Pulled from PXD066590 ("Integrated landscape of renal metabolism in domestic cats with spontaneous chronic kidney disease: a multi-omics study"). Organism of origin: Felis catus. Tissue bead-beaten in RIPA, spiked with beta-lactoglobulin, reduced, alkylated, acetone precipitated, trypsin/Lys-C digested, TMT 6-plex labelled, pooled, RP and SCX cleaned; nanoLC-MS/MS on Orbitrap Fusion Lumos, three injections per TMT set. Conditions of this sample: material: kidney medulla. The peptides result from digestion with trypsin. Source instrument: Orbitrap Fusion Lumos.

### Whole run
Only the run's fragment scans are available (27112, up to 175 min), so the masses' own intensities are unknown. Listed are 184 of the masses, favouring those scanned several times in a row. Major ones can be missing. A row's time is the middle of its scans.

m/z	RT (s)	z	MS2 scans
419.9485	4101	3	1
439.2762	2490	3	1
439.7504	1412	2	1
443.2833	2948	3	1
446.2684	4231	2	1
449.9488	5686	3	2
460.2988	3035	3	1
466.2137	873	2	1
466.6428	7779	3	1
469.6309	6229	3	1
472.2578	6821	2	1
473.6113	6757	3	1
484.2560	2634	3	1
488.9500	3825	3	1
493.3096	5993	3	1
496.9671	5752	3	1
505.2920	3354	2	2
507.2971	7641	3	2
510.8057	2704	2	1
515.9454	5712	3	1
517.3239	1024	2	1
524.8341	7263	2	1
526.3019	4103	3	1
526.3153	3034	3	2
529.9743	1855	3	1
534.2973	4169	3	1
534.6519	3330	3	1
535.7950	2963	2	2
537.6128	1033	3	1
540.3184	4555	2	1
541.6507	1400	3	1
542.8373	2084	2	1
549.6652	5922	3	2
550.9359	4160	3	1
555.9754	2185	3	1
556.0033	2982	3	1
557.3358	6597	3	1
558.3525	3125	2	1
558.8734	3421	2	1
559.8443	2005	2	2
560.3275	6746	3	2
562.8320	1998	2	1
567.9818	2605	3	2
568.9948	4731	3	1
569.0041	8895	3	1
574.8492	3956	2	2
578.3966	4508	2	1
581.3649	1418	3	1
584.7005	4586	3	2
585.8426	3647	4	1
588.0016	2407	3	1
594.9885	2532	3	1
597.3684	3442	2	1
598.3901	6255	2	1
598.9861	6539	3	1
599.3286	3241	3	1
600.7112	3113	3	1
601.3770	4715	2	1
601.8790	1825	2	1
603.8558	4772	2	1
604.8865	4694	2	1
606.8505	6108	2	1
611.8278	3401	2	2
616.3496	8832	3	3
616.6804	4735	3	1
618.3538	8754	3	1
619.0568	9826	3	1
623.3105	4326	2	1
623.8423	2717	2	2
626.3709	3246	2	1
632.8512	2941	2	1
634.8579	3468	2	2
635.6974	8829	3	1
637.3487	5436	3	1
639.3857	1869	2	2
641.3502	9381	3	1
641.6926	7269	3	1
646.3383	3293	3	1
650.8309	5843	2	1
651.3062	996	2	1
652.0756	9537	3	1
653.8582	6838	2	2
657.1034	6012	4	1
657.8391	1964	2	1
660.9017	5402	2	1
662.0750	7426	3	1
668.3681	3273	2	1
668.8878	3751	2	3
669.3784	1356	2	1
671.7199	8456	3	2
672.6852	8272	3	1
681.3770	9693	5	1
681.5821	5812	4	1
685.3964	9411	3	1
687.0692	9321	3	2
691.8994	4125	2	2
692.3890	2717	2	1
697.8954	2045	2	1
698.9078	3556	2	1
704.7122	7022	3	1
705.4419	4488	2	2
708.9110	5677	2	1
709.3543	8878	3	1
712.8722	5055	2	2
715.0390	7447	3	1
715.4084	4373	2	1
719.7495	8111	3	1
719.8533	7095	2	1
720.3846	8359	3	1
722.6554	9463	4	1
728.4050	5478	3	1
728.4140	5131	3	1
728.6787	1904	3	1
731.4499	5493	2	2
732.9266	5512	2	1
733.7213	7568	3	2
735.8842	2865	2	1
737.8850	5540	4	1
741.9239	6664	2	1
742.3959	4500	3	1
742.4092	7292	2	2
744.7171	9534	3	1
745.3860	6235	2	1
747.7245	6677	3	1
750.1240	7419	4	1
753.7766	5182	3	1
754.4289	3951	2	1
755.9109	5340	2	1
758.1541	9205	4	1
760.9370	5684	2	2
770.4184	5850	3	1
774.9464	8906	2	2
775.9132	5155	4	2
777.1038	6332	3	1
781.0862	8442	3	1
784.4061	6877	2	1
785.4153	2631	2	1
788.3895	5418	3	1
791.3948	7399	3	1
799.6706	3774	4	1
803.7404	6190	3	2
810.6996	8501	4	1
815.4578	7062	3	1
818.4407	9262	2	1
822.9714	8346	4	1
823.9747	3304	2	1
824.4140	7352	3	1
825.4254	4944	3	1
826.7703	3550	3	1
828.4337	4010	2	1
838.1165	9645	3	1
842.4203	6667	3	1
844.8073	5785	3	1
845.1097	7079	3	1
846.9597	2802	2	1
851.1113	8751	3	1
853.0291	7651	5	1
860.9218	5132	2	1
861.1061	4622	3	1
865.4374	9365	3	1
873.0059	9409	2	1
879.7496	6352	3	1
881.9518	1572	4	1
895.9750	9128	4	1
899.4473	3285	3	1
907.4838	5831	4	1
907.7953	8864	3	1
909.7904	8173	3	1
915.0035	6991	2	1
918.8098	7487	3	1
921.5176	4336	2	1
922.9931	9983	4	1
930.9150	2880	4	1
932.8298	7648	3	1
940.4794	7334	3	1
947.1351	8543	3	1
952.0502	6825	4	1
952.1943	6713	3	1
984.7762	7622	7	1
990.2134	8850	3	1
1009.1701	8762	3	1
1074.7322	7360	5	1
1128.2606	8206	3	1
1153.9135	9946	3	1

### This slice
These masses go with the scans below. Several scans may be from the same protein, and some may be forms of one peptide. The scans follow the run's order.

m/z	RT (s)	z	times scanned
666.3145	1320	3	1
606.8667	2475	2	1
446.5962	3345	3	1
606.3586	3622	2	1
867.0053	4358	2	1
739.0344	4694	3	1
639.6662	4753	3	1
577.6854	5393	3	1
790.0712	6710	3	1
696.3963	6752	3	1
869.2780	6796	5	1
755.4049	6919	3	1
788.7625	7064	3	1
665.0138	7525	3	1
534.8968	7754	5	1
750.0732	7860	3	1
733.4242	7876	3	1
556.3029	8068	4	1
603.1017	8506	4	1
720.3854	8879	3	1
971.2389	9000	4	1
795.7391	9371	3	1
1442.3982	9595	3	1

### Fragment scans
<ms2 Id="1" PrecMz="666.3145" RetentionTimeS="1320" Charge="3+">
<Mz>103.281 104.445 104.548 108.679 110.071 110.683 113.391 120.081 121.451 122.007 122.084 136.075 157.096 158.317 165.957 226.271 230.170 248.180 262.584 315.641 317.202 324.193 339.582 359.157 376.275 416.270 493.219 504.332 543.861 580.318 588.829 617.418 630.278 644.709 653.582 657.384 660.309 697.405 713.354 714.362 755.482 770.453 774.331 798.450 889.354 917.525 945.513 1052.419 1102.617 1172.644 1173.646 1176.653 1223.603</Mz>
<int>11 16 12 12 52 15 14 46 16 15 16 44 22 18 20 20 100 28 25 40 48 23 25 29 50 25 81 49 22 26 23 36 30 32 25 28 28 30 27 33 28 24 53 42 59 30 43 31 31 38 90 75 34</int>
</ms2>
Call: TTIRPQTFYDGSHSC[+57.0215]AR [0.99]
Protein: S-methyl-5'-thioadenosine phosphorylase (MTAP, A0ABI7Y5T0)
Ion assignments: 110.07 imm(H) | 120.08 imm(F) | 136.08 imm(Y) | 315.64 y5²⁺ | 359.16 y6²⁺ | 493.22 y4 | 630.28 y5 | 660.31 precursor-H2O³⁺ | 697.41 b6 | 770.45 a7 | 774.33 y7 | 798.45 b7 | 889.35 y8 | 945.51 b8 | 1052.42 y9 | 1223.60 b10

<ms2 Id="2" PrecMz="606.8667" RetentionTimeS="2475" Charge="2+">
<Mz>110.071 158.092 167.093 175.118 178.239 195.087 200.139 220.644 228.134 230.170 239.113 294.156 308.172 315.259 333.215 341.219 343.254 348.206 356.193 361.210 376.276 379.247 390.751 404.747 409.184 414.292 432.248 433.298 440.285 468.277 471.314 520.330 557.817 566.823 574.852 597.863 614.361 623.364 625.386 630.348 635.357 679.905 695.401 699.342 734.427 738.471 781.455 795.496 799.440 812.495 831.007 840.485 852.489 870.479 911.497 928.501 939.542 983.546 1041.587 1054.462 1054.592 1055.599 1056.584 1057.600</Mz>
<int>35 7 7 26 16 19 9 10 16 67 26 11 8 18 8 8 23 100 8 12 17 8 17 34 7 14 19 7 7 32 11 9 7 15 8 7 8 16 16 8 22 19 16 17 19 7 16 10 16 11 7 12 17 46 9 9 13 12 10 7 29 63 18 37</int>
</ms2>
Call: [+229.1629]-IAGPGLGSGVR [0.99]
Protein: Calponin-homology (CH) domain-containing protein (FLNB, A0ABI7YC43)
Ion assignments: 158.09 y1-NH3 | 175.12 y1 | 230.17 tag ion | 315.26 a1 | 343.25 b1 | 414.29 b2 | 471.31 b3 | 597.86 precursor-H2O²⁺ | 625.39 b5 | 738.47 b6 | 795.50 b7 | 799.44 y9 | 870.48 y10 | 939.54 b9

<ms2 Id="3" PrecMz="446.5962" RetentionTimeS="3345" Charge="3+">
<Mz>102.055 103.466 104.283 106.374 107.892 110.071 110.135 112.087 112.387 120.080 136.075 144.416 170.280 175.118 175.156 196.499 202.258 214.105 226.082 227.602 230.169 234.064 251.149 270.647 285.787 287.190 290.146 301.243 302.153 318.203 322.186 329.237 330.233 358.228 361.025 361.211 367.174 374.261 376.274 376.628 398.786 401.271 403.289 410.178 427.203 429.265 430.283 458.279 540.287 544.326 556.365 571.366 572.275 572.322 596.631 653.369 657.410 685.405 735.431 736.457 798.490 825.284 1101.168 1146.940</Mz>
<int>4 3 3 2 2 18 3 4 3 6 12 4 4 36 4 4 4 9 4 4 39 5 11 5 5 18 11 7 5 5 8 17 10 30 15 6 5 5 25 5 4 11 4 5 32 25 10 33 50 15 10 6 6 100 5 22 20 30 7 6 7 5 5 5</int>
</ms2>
Call: [+229.1629]-VENILLHDR [0.99]
Protein: AP2-associated protein kinase 1 (AAK1, A0ABI7ZE85)
Ion assignments: 102.06 imm(E) | 110.07 imm(H) | 112.09 imm(R-NH3) | 175.12 y1 | 214.11 y3²⁺ | 230.17 tag ion | 251.15 internal-LH | 270.65 y4²⁺ | 290.15 y2 | 301.24 a1 | 329.24 b1 | 410.18 y3-NH3 | 427.20 y3 | 430.28 a2 | 458.28 b2 | 540.29 y4 | 544.33 a3 | 572.32 b3 | 653.37 y5 | 657.41 a4 | 685.41 b4 | 798.49 b5

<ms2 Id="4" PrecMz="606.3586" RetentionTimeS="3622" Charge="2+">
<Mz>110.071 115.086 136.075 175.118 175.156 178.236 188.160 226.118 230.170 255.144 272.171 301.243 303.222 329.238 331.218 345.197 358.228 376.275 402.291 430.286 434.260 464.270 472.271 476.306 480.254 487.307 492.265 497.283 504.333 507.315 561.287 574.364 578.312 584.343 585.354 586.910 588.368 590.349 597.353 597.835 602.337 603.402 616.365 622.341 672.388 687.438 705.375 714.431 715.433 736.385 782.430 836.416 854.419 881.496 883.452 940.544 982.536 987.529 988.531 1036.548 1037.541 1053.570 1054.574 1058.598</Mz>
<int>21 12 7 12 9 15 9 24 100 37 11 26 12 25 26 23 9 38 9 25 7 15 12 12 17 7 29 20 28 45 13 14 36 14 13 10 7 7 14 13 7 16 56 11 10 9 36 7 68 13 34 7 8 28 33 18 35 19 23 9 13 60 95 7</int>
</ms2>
Call: unidentified

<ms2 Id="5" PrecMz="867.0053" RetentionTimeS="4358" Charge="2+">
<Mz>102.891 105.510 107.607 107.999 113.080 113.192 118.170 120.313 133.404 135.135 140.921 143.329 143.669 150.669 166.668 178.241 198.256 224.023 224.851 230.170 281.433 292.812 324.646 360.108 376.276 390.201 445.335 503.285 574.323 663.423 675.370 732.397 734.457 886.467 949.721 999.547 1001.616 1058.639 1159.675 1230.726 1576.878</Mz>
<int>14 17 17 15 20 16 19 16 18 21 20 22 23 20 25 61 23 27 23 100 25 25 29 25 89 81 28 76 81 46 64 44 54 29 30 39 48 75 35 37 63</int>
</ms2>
Call: [+229.1629]-C[+57.0215]LATGPGIASTVK[+229.1629] [0.99]
Protein: Calponin-homology (CH) domain-containing protein (FLNB, A0ABI7YC43)
Ion assignments: 230.17 tag ion | 376.28 y1 | 390.20 b1 | 503.29 b2 | 574.32 b3 | 663.42 y4 | 675.37 b4 | 732.40 b5 | 734.46 y5 | 886.47 b7 | 999.55 b8 | 1001.62 y8 | 1058.64 y9 | 1159.68 y10 | 1230.73 y11

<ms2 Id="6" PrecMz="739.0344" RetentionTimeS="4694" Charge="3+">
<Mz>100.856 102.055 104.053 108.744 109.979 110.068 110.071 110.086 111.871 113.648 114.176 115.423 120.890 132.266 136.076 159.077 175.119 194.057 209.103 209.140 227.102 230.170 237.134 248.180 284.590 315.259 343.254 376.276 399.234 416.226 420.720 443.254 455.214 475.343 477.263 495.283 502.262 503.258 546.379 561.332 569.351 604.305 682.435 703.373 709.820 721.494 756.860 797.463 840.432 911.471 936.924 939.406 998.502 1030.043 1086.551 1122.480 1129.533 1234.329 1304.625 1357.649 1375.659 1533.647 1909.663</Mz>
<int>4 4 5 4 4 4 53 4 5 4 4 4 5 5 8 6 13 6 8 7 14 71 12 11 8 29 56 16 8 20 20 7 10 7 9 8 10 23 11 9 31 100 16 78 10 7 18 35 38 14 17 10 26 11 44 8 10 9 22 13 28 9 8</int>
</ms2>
Call: [+229.1629]-IPEIDSSDMSAHVTSPSGR [0.99]
Protein: Calponin-homology (CH) domain-containing protein (FLNB, A0ABI7YC43)
Ion assignments: 102.06 imm(E) | 104.05 imm(M) | 110.07 imm(H) | 159.08 internal-SA | 175.12 y1 | 209.10 internal-AH | 209.14 internal-HV-CO | 227.10 internal-PE | 230.17 tag ion | 237.13 internal-HV | 315.26 a1 | 343.25 b1 | 416.23 y4 | 420.72 y8²⁺ | 455.21 internal-PEID | 503.26 y5 | 569.35 b3 | 604.31 y6 | 682.44 b4 | 703.37 y7 | 709.82 y14²⁺ | 756.86 b12²⁺ | 797.46 b5 | 840.43 y8 | 911.47 y9 | 936.92 y18²⁺ | 998.50 y10 | 1086.55 b8 | 1129.53 y11 | 1304.63 b10 | 1357.65 b11-H2O | 1375.66 b11 | 1533.65 y15

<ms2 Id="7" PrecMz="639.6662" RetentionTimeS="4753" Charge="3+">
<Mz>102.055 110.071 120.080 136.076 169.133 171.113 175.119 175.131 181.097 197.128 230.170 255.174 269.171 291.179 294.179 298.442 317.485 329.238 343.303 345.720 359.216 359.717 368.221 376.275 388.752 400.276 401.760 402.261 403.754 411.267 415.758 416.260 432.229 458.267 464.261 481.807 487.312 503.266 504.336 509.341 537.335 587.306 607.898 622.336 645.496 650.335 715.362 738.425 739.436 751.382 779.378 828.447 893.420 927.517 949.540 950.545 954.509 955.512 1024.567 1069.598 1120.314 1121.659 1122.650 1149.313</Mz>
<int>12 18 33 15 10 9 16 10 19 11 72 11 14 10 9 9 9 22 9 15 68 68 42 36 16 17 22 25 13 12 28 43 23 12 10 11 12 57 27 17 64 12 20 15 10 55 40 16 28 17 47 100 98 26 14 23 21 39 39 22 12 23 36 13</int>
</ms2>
Call: [+229.1629]-SDAFENPVLQQHFR [0.99]
Protein: Ku domain-containing protein (XRCC6, A0ABI7ZAQ7)
Ion assignments: 102.06 imm(E) | 110.07 imm(H) | 120.08 imm(F) | 175.12 y1 | 230.17 tag ion | 432.23 b2 | 464.26 y7²⁺ | 503.27 b3 | 587.31 y4 | 622.34 a4 | 650.34 b4 | 715.36 y5 | 751.38 a5 | 779.38 b5 | 828.45 y6 | 893.42 b6 | 927.52 y7 | 1024.57 y8

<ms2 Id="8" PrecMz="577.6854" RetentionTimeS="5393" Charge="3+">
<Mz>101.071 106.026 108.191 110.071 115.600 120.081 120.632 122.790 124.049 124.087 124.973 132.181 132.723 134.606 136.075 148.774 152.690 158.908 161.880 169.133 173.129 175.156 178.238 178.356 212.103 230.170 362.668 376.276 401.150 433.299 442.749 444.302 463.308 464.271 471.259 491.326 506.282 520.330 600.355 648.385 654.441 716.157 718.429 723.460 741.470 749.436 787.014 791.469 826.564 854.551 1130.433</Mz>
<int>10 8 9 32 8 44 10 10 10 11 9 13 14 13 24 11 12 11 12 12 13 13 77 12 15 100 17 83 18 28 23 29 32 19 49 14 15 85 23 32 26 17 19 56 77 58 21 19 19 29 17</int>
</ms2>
Call: [+229.1629]-ITPLSLQTQGSK[+229.1629] [0.99]
Protein: FERM domain-containing protein (EPB41L2, A0ABI7X4X9)
Ion assignments: 101.07 imm(Q) | 230.17 tag ion | 376.28 y1 | 444.30 b2 | 463.31 y2 | 471.26 internal-LQTQ | 520.33 y3 | 648.39 y4 | 654.44 b4 | 723.46 b5-H2O | 741.47 b5 | 749.44 y5 | 826.56 a6 | 854.55 b6

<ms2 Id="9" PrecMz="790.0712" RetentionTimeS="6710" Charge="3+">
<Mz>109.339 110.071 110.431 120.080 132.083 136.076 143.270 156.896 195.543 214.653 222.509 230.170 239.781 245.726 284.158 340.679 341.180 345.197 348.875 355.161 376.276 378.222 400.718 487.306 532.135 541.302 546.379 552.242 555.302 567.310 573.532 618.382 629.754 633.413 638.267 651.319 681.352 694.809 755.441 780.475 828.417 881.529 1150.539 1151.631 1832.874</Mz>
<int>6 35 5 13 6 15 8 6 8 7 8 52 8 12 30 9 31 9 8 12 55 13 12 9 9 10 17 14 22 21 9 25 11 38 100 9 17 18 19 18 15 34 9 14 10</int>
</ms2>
Call: [+229.1629]-EAHNFC[+57.0215]DGDLVTFSGIK[+229.1629] [0.99]
Protein: Ubiquitin-like modifier-activating enzyme 7 (UBE1L, G3XKQ8)
Ion assignments: 110.07 imm(H) | 120.08 imm(F) | 230.17 tag ion | 284.16 b3²⁺ | 341.18 b4²⁺ | 376.28 y1 | 546.38 y3 | 552.24 b7²⁺ | 567.31 b3 | 629.75 b9-NH3²⁺ | 633.41 y4 | 638.27 b9²⁺ | 681.35 b4 | 694.81 b10²⁺ | 780.48 y5 | 828.42 b5 | 881.53 y6

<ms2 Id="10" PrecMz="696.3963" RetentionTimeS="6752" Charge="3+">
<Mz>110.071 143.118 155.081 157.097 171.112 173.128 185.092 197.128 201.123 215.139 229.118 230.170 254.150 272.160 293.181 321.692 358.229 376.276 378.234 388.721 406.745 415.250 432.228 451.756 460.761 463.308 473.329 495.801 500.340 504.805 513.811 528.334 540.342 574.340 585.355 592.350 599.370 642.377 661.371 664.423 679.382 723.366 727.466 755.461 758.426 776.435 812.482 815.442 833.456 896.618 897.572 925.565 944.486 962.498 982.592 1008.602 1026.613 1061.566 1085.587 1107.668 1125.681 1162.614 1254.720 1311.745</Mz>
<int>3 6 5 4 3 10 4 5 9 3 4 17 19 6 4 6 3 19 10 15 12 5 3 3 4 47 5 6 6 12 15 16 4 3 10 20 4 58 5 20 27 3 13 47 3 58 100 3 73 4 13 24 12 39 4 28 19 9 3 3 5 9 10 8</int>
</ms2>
Call: [+229.1629]-GAGIGGLGITVEGPSESK[+229.1629] [0.99]
Protein: Calponin-homology (CH) domain-containing protein (FLNB, A0ABI7YC43)
Ion assignments: 143.12 internal-GI-CO | 155.08 internal-GP | 157.10 internal-PS-CO | 171.11 internal-GI | 173.13 internal-TV-CO | 185.09 internal-PS | 197.13 internal-IT-H2O | 201.12 internal-TV | 215.14 internal-IT | 229.12 internal-VE | 230.17 tag ion | 254.15 internal-GIT-H2O | 272.16 internal-GIT | 358.23 b2 | 376.28 y1 | 388.72 y5²⁺ | 415.25 b3 | 463.31 y2 | 500.34 a4 | 528.33 b4 | 574.34 y3-H2O | 585.36 b5 | 592.35 y3 | 642.38 b6 | 661.37 y4-H2O | 679.38 y4 | 727.47 a7 | 755.46 b7 | 758.43 y5-H2O | 776.44 y5 | 812.48 b8 | 815.44 y6-H2O | 833.46 y6 | 897.57 a9 | 925.57 b9 | 944.49 y7-H2O | 962.50 y7 | 1008.60 b10-H2O | 1026.61 b10 | 1061.57 y8 | 1107.67 b11-H2O | 1125.68 b11 | 1162.61 y9 | 1254.72 b12 | 1311.75 b13

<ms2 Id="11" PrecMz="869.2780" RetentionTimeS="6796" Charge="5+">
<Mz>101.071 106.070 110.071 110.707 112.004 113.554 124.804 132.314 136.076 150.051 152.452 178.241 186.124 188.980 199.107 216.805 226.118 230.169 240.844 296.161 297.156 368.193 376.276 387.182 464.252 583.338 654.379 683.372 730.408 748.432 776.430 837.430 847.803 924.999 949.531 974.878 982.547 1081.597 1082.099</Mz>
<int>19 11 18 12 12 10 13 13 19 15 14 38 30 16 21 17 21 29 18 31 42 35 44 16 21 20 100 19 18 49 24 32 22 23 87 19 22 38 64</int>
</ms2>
Call: [+229.1629]-QPQAPPTPQQTPPTPAQALPTPAQATPQHQQQLFLK[+229.1629] at M+2 [0.60]
Protein: AP2-associated protein kinase 1 (AAK1, A0ABI7ZE85), if the peptide is right
Ion assignments: 101.07 imm(Q) | 110.07 imm(H) | 230.17 tag ion | 296.16 internal-PPT | 297.16 internal-PQA | 368.19 internal-PAQA | 376.28 y1 | 464.25 internal-PPTPA | 583.34 b3 | 654.38 b4 | 748.43 y10²⁺ | 949.53 b7 | 982.55 y15²⁺ | 1081.60 y17²⁺ | 1082.10 y17²⁺ M+1

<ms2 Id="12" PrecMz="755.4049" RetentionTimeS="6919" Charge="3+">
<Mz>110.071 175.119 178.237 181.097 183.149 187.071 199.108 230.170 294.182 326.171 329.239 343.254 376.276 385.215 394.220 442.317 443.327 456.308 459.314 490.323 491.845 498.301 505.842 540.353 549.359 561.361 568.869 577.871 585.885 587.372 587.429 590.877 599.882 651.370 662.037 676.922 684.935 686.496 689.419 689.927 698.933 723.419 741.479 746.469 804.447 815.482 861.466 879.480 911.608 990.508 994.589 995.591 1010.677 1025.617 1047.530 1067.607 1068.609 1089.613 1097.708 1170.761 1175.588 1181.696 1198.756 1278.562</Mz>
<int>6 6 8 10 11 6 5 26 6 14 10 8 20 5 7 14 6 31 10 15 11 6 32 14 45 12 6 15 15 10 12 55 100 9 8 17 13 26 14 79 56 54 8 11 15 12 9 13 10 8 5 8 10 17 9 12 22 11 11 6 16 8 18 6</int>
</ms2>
Call: [+229.1629]-IFAQDGEGQPIDIQM[+15.9949]K[+229.1629] [0.90]
Protein: Calponin-homology (CH) domain-containing protein (FLNB, A0ABI7YC43)
Ion assignments: 230.17 tag ion | 343.25 b1 | 376.28 y1 | 459.31 y2-CH4SO | 490.32 b2 | 561.36 b3 | 587.37 y3-CH4SO | 651.37 y3 | 689.42 b4 | 804.45 b5 | 815.48 y5-CH4SO | 861.47 b6 | 879.48 y5 | 990.51 b7 | 1025.62 y7-CH4SO | 1047.53 b8 | 1089.61 y7 | 1175.59 b9

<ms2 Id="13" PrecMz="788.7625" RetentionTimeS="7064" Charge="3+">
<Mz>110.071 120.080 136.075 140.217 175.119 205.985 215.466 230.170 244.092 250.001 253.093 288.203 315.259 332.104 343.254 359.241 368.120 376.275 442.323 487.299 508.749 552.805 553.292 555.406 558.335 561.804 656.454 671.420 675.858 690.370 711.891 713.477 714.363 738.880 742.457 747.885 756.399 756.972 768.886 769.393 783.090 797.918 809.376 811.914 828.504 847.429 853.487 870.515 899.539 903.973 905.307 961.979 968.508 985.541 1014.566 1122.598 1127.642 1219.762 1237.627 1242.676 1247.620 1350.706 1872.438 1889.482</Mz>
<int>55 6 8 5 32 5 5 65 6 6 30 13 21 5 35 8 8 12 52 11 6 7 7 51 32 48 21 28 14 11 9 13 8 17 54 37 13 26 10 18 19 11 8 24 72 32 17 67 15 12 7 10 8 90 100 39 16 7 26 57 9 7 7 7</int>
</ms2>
Call: [+229.1629]-IVITGDADIDHDQALAQAIR [0.99]
Protein: FERM domain-containing protein (EPB41L2, A0ABI7X4X9)
Ion assignments: 110.07 imm(H) | 175.12 y1 | 230.17 tag ion | 244.09 internal-DQ | 253.09 internal-DH | 288.20 y2 | 315.26 a1 | 343.25 b1 | 359.24 y3 | 368.12 internal-DHD | 442.32 b2 | 487.30 y4 | 553.29 y10-NH3²⁺ | 555.41 b3 | 558.34 y5 | 561.80 y10²⁺ | 656.45 b4 | 671.42 y6 | 675.86 y12²⁺ | 690.37 b11²⁺ | 713.48 b5 | 738.88 b12-H2O²⁺ | 742.46 y7 | 747.89 b12²⁺ | 768.89 y14²⁺ | 769.39 y14²⁺ M+1 | 783.09 precursor-NH3³⁺ | 811.91 b13²⁺ | 828.50 b6 | 847.43 b14²⁺ | 853.49 y8-NH3 | 870.52 y8 | 899.54 b7 | 903.97 b15²⁺ | 961.98 y18²⁺ | 968.51 y9-NH3 | 985.54 y9 | 1014.57 b8 | 1122.60 y10 | 1127.64 b9 | 1237.63 y11 | 1242.68 b10 | 1350.71 y12

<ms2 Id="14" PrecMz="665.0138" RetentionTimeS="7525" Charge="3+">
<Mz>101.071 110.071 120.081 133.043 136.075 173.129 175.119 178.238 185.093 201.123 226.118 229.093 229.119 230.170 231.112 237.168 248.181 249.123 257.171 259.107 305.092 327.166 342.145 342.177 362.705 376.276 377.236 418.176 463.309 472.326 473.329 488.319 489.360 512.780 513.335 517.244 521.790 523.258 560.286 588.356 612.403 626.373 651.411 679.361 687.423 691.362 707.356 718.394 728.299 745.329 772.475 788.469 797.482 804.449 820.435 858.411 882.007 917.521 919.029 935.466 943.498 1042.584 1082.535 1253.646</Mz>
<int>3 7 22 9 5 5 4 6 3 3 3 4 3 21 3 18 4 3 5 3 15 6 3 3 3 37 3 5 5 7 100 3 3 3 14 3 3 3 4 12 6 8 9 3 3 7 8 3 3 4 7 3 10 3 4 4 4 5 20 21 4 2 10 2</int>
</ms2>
Call: SGC[+57.0215]IVNNLAEFTVDPK[+229.1629] [0.99]
Protein: Calponin-homology (CH) domain-containing protein (FLNB, A0ABI7YC43)
Ion assignments: 120.08 imm(F) | 133.04 imm(C(cam)) | 173.13 internal-TV-CO | 201.12 internal-TV | 229.09 internal-NN | 230.17 tag ion | 231.11 internal-FT-H2O | 237.17 y2²⁺ | 249.12 internal-FT | 305.09 b3 | 342.18 internal-NNL | 376.28 y1 | 418.18 b4 | 473.33 y2 | 517.24 b5 | 588.36 y3 | 687.42 y4 | 728.30 b7-NH3 | 745.33 b7 | 788.47 y5 | 858.41 b8 | 917.52 y6-H2O

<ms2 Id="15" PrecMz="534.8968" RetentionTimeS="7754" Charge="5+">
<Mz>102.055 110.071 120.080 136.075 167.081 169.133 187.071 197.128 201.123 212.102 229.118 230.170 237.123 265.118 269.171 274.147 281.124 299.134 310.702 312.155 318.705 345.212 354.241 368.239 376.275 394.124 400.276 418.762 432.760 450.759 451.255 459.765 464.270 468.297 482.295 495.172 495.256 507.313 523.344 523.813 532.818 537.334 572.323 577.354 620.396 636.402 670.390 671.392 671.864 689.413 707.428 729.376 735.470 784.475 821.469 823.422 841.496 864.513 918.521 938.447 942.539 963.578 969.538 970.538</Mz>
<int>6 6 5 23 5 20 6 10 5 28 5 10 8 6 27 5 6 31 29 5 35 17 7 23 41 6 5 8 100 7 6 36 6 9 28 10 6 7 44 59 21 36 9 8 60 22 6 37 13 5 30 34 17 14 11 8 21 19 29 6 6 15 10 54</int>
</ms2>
Call: [+229.1629]-GLHVVEVTYDDVPVPNSPFK[+229.1629] [0.99]
Protein: Calponin-homology (CH) domain-containing protein (FLNB, A0ABI7YC43)
Ion assignments: 102.06 imm(E) | 110.07 imm(H) | 120.08 imm(F) | 136.08 imm(Y) | 169.13 internal-VP-CO | 197.13 internal-VP | 201.12 internal-VT | 212.10 internal-PN | 229.12 internal-VE | 230.17 tag ion | 237.12 internal-TY-CO | 265.12 internal-TY | 269.17 b3²⁺ | 281.12 internal-PNS-H2O | 299.13 internal-PNS | 310.70 y3²⁺ | 312.16 internal-DVP | 318.71 b4²⁺ | 345.21 y4-H2O²⁺ | 368.24 b5²⁺ | 376.28 y1 | 394.12 internal-YDD | 400.28 b2 | 432.76 b6²⁺ | 450.76 y6-H2O²⁺ | 451.26 y6-NH3²⁺ | 459.77 y6²⁺ | 482.30 b7²⁺ | 495.17 internal-TYDD | 495.26 internal-PVPNS | 523.34 y2 | 523.81 b8-H2O²⁺ | 532.82 b8²⁺ | 537.33 b3 | 620.40 y3 | 636.40 b4 | 671.86 b10²⁺ | 689.41 y4-H2O | 707.43 y4 | 729.38 b11²⁺ | 735.47 b5 | 821.47 y5 | 864.51 b6 | 918.52 y6 | 963.58 b7

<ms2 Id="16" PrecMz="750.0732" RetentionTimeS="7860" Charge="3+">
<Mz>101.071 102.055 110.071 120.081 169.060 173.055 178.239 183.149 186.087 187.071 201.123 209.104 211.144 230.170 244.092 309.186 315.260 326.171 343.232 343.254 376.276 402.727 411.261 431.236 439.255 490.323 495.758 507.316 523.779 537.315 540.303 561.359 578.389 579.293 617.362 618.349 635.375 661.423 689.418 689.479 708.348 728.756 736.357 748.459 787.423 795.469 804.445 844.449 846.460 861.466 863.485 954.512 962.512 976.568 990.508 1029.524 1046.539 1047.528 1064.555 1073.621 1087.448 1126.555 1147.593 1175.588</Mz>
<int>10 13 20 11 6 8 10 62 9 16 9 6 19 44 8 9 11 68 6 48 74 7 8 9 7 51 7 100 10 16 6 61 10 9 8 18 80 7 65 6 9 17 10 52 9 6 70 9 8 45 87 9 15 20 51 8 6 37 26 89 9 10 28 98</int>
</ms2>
Relative to scan 12, this peptide measures about 16.00 Da lighter. Shared peaks include scan 12's b3, b4, b5, b6, b7, b8, b9 and y1. Moved by the same mass: scan 12's y3 to 635.38, y5 to 863.49, y7 to 1073.62.
Call: [+229.1629]-IFAQDGEGQPIDIQMK[+229.1629] [0.99]
Protein: Calponin-homology (CH) domain-containing protein (FLNB, A0ABI7YC43)
Ion assignments: 101.07 imm(Q) | 102.06 imm(E) | 120.08 imm(F) | 169.06 internal-GE-H2O | 173.06 internal-DG | 183.15 internal-PI-CO | 186.09 internal-GQ | 187.07 internal-GE | 211.14 internal-PI | 230.17 tag ion | 244.09 internal-QD | 315.26 a1 | 326.17 internal-PID | 343.25 b1 | 376.28 y1 | 439.26 internal-PIDI | 490.32 b2 | 507.32 y2 | 537.32 y7²⁺ | 561.36 b3 | 617.36 y3-H2O | 618.35 y3-NH3 | 635.38 y3 | 661.42 a4 | 689.42 b4 | 748.46 y4 | 787.42 b5-NH3 | 804.45 b5 | 846.46 y5-NH3 | 861.47 b6 | 863.49 y5 | 962.51 a7 | 976.57 y6 | 990.51 b7 | 1029.52 b8-H2O | 1047.53 b8 | 1073.62 y7 | 1147.59 a9 | 1175.59 b9

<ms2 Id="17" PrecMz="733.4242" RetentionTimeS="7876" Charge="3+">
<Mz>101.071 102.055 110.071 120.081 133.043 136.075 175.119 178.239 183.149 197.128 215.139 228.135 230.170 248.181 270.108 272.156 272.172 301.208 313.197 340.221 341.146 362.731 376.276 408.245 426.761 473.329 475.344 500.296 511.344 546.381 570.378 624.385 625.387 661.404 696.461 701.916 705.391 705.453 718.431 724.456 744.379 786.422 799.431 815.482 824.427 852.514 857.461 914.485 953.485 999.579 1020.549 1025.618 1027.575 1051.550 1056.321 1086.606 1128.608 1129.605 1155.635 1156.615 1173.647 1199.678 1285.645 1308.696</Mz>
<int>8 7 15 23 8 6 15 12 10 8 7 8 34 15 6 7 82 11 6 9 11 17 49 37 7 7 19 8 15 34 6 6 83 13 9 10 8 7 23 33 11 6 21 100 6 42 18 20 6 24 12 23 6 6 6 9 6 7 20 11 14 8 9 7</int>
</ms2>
Call: [+229.1629]-APLNVQFSSPLPGDAVK[+229.1629] [0.99]
Protein: Calponin-homology (CH) domain-containing protein (FLNB, A0ABI7YC43)
Ion assignments: 101.07 imm(Q) | 120.08 imm(F) | 228.14 internal-LN | 230.17 tag ion | 270.11 internal-PGD | 301.21 b1 | 341.15 internal-PGDA | 376.28 y1 | 408.25 y6²⁺ | 475.34 y2 | 511.34 b3 | 546.38 y3 | 625.39 b4 | 661.40 y4 | 696.46 a5 | 718.43 y5 | 724.46 b5 | 815.48 y6 | 852.51 b6 | 999.58 b7 | 1025.62 y8 | 1086.61 b8 | 1155.64 b9-H2O | 1156.62 b9-NH3 | 1173.65 b9 | 1199.68 y10

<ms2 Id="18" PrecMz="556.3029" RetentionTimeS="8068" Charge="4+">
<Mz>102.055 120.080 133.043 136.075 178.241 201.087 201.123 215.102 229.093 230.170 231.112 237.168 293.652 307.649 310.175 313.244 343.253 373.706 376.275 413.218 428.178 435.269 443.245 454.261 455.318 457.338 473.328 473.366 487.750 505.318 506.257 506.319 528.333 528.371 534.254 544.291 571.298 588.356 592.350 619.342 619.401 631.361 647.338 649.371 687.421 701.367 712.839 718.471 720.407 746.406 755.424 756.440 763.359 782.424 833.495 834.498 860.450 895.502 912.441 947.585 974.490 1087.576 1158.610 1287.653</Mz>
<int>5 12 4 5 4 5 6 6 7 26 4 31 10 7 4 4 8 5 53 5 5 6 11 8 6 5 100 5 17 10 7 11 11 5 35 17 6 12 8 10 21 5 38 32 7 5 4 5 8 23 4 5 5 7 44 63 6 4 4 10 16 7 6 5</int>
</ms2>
Against scan 14, this peptide measures about 229.16 Da heavier. The peaks in common include scan 14's y1, y2, y2²⁺, y3 and y4. Moved by the same mass: scan 14's b3 to 534.25, b4 to 647.34, b5 to 746.41, b7 to 974.49, b8 to 1087.58.
Call: [+229.1629]-SGC[+57.0215]IVNNLAEFTVDPK[+229.1629] [0.99]
Protein: Calponin-homology (CH) domain-containing protein (FLNB, A0ABI7YC43)
Ion assignments: 102.06 imm(E) | 120.08 imm(F) | 133.04 imm(C(cam)) | 201.09 internal-AE | 201.12 internal-TV | 215.10 internal-VD | 229.09 internal-NN | 230.17 tag ion | 237.17 y2²⁺ | 376.28 y1 | 455.32 y2-H2O | 473.33 y2 | 506.26 a3 | 534.25 b3 | 588.36 y3 | 619.34 a4 | 647.34 b4 | 687.42 y4 | 746.41 b5 | 860.45 b6 | 974.49 b7 | 1087.58 b8 | 1158.61 b9 | 1287.65 b10

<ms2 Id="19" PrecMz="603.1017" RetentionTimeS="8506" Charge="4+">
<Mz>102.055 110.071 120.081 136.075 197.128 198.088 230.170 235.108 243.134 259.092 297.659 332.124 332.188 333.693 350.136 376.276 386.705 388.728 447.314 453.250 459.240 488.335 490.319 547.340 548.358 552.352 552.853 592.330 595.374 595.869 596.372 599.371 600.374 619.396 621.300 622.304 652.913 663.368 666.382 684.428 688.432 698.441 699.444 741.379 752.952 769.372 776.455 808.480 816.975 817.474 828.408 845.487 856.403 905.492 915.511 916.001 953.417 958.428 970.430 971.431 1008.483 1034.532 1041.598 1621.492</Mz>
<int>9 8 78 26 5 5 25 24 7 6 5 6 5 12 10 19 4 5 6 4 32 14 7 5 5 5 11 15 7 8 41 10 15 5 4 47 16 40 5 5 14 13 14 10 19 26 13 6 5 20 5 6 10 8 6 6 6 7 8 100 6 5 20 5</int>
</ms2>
Call: [+229.1629]-AYQALEEALSEEIK[+229.1629]K[+229.1629] [0.99]
Protein: guanylate kinase (GUK1, A0ABI7ZRL9)
Ion assignments: 102.06 imm(E) | 136.08 imm(Y) | 230.17 tag ion | 376.28 y1 | 488.34 y4²⁺ | 552.85 y5²⁺ | 592.33 b3 | 596.37 y6²⁺ | 652.91 y7²⁺ | 663.37 b4 | 688.43 y8²⁺ | 752.95 y9²⁺ | 776.46 b5 | 817.47 y10²⁺ | 905.49 b6 | 1034.53 b7

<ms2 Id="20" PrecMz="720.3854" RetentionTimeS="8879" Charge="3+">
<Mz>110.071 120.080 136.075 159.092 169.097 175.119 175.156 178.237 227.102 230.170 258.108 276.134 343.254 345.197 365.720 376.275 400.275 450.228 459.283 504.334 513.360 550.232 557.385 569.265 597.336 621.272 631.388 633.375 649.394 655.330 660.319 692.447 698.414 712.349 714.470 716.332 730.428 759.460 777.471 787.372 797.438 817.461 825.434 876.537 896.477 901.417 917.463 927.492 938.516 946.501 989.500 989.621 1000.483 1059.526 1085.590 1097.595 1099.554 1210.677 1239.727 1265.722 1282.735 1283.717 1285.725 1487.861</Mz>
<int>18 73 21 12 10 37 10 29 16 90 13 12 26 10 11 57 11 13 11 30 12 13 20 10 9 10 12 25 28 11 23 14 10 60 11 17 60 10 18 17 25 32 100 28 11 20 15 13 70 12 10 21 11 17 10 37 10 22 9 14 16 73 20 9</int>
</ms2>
Call: [+229.1629]-DYFGLLFQESPEQK[+229.1629] [0.99]
Protein: FERM domain-containing protein (EPB41L2, A0ABI7X4X9)
Ion assignments: 120.08 imm(F) | 136.08 imm(Y) | 230.17 tag ion | 345.20 b1 | 365.72 y4²⁺ | 376.28 y1 | 504.33 y2 | 633.38 y3 | 655.33 b3 | 712.35 b4 | 730.43 y4 | 797.44 a5 | 817.46 y5 | 825.43 b5 | 938.52 b6 | 946.50 y6 | 1085.59 b7

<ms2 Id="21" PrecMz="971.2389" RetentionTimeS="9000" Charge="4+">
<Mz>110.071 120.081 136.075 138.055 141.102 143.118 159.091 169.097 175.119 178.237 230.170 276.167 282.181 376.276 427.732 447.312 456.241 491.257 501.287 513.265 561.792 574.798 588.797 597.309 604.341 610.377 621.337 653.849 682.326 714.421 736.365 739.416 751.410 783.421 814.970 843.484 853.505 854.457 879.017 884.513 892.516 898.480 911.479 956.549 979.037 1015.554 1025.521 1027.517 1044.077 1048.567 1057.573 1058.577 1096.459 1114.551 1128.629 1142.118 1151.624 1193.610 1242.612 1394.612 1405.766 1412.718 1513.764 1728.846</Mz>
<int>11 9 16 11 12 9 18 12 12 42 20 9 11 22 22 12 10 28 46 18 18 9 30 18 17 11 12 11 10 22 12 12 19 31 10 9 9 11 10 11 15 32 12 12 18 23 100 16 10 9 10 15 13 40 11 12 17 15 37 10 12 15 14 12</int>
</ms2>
Call: [+229.1629]-VGDPGQAGNPALVSAYGAGLEGGTTGIQSEFFINTTR [0.99]
Protein: Calponin-homology (CH) domain-containing protein (FLNB, A0ABI7YC43)
Ion assignments: 120.08 imm(F) | 136.08 imm(Y) | 141.10 internal-PA-CO | 169.10 internal-PA | 175.12 y1 | 230.17 tag ion | 276.17 y2 | 282.18 internal-PAL | 491.26 y4 | 501.29 b3 | 604.34 y5 | 751.41 y6 | 783.42 b6 | 854.46 b7 | 898.48 y7 | 911.48 b8 | 1025.52 b9 | 1027.52 y8 | 1114.55 y9 | 1193.61 b11 | 1242.61 y10 | 1405.77 b13 | 1412.72 y12 | 1513.76 y13 | 1728.85 y16

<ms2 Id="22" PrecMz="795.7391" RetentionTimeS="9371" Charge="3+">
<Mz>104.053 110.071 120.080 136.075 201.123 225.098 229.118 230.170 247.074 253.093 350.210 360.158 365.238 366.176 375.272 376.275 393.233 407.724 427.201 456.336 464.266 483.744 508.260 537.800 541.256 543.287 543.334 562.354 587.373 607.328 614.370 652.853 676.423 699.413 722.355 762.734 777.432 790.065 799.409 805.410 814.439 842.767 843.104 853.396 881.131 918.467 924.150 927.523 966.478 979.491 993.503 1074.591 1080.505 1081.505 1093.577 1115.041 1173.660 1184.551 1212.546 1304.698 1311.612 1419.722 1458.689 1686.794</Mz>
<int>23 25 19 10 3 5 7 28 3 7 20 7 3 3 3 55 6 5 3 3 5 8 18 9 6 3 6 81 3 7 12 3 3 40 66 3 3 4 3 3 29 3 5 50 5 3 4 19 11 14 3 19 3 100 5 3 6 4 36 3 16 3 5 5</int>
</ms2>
Call: [+229.1629]-YDVDMLDMVFLDHWK[+229.1629] [0.99]
Protein: Catechol O-methyltransferase (COMT, A0ABI7ZH93)
Ion assignments: 104.05 imm(M) | 110.07 imm(H) | 120.08 imm(F) | 136.08 imm(Y) | 201.12 internal-LD-CO | 225.10 internal-DH-CO | 229.12 internal-LD | 230.17 tag ion | 247.07 internal-DM | 253.09 internal-DH | 350.21 y3²⁺ | 360.16 internal-DML | 365.24 a1 | 366.18 internal-LDH | 376.28 y1 | 393.23 b1 | 407.72 y4²⁺ | 464.27 y5²⁺ | 508.26 b2 | 537.80 y6²⁺ | 562.35 y2 | 607.33 b3 | 652.85 y8²⁺ | 699.41 y3 | 722.36 b4 | 790.07 precursor-NH3³⁺ | 814.44 y4 | 853.40 b5 | 927.52 y5 | 966.48 b6 | 1074.59 y6 | 1081.51 b7 | 1173.66 y7 | 1184.55 a8 | 1212.55 b8 | 1304.70 y8 | 1311.61 b9 | 1419.72 y9 | 1458.69 b10 | 1686.79 b12

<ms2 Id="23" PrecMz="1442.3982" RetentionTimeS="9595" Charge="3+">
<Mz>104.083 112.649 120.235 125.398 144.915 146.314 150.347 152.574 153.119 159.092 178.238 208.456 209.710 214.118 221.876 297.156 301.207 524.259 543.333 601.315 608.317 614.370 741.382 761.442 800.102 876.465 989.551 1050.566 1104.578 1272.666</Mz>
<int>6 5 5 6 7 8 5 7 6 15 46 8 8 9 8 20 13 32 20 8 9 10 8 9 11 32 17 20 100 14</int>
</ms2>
Call: [+229.1629]-ALEAFDLDPAQWGVNVQPYSGSPANLAAYTALLQPHDR [0.90]
Protein: Serine hydroxymethyltransferase (SHMT2, A0ABI7YGU1)
Ion assignments: 159.09 imm(W) | 214.12 internal-VN | 297.16 internal-PAQ | 301.21 b1 | 524.26 y4 | 543.33 b3 | 614.37 b4 | 761.44 b5 | 876.47 b6 | 989.55 b7 | 1050.57 y9 | 1104.58 b8 | 1272.67 b10

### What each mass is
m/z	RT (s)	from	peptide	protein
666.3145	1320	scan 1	TTIRPQTFYDGSHSC[+57.0215]AR	MTAP
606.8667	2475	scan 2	[+229.1629]-IAGPGLGSGVR	FLNB
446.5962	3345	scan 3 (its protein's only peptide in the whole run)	[+229.1629]-VENILLHDR	AAK1 (rests on one peptide)
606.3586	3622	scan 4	no label	-
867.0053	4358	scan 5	[+229.1629]-C[+57.0215]LATGPGIASTVK[+229.1629]	FLNB
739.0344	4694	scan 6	[+229.1629]-IPEIDSSDMSAHVTSPSGR	FLNB
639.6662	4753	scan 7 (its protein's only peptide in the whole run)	[+229.1629]-SDAFENPVLQQHFR	XRCC6 (rests on one peptide)
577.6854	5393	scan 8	[+229.1629]-ITPLSLQTQGSK[+229.1629]	EPB41L2
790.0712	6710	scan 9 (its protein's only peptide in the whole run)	[+229.1629]-EAHNFC[+57.0215]DGDLVTFSGIK[+229.1629]	UBE1L (rests on one peptide)
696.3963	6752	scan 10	[+229.1629]-GAGIGGLGITVEGPSESK[+229.1629]	FLNB
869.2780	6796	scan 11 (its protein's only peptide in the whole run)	[+229.1629]-QPQAPPTPQQTPPTPAQALPTPAQATPQHQQQLFLK[+229.1629] at M+2 (uncertain)	AAK1, if the peptide is right (rests on one peptide)
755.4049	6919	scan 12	[+229.1629]-IFAQDGEGQPIDIQM[+15.9949]K[+229.1629]	FLNB
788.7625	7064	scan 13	[+229.1629]-IVITGDADIDHDQALAQAIR	EPB41L2
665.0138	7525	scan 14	SGC[+57.0215]IVNNLAEFTVDPK[+229.1629]	FLNB
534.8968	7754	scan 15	[+229.1629]-GLHVVEVTYDDVPVPNSPFK[+229.1629]	FLNB
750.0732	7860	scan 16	[+229.1629]-IFAQDGEGQPIDIQMK[+229.1629]	FLNB
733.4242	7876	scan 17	[+229.1629]-APLNVQFSSPLPGDAVK[+229.1629]	FLNB
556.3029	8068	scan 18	[+229.1629]-SGC[+57.0215]IVNNLAEFTVDPK[+229.1629]	FLNB
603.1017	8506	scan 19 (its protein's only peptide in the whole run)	[+229.1629]-AYQALEEALSEEIK[+229.1629]K[+229.1629]	GUK1 (rests on one peptide)
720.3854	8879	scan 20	[+229.1629]-DYFGLLFQESPEQK[+229.1629]	EPB41L2
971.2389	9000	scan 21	[+229.1629]-VGDPGQAGNPALVSAYGAGLEGGTTGIQSEFFINTTR	FLNB
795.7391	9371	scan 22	[+229.1629]-YDVDMLDMVFLDHWK[+229.1629]	COMT
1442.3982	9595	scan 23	[+229.1629]-ALEAFDLDPAQWGVNVQPYSGSPANLAAYTALLQPHDR	SHMT2

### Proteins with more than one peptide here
- Scans 2, 5, 6, 10, 12, 14, 15, 16, 17, 18 and 21: 9 peptides of Calponin-homology (CH) domain-containing protein (FLNB, A0ABI7YC43). These scans cover residues 658-673, 682-697, 878-894, 1300-1319, 1355-1372, 1426-1436, 1648-1660, 2152-2170 and 2406-2442 of its 2633 residues.
- Scans 8, 13 and 20: 3 peptides of FERM domain-containing protein (EPB41L2, A0ABI7X4X9). These scans cover residues 248-261, 663-674 and 1003-1022 of its 1049 residues.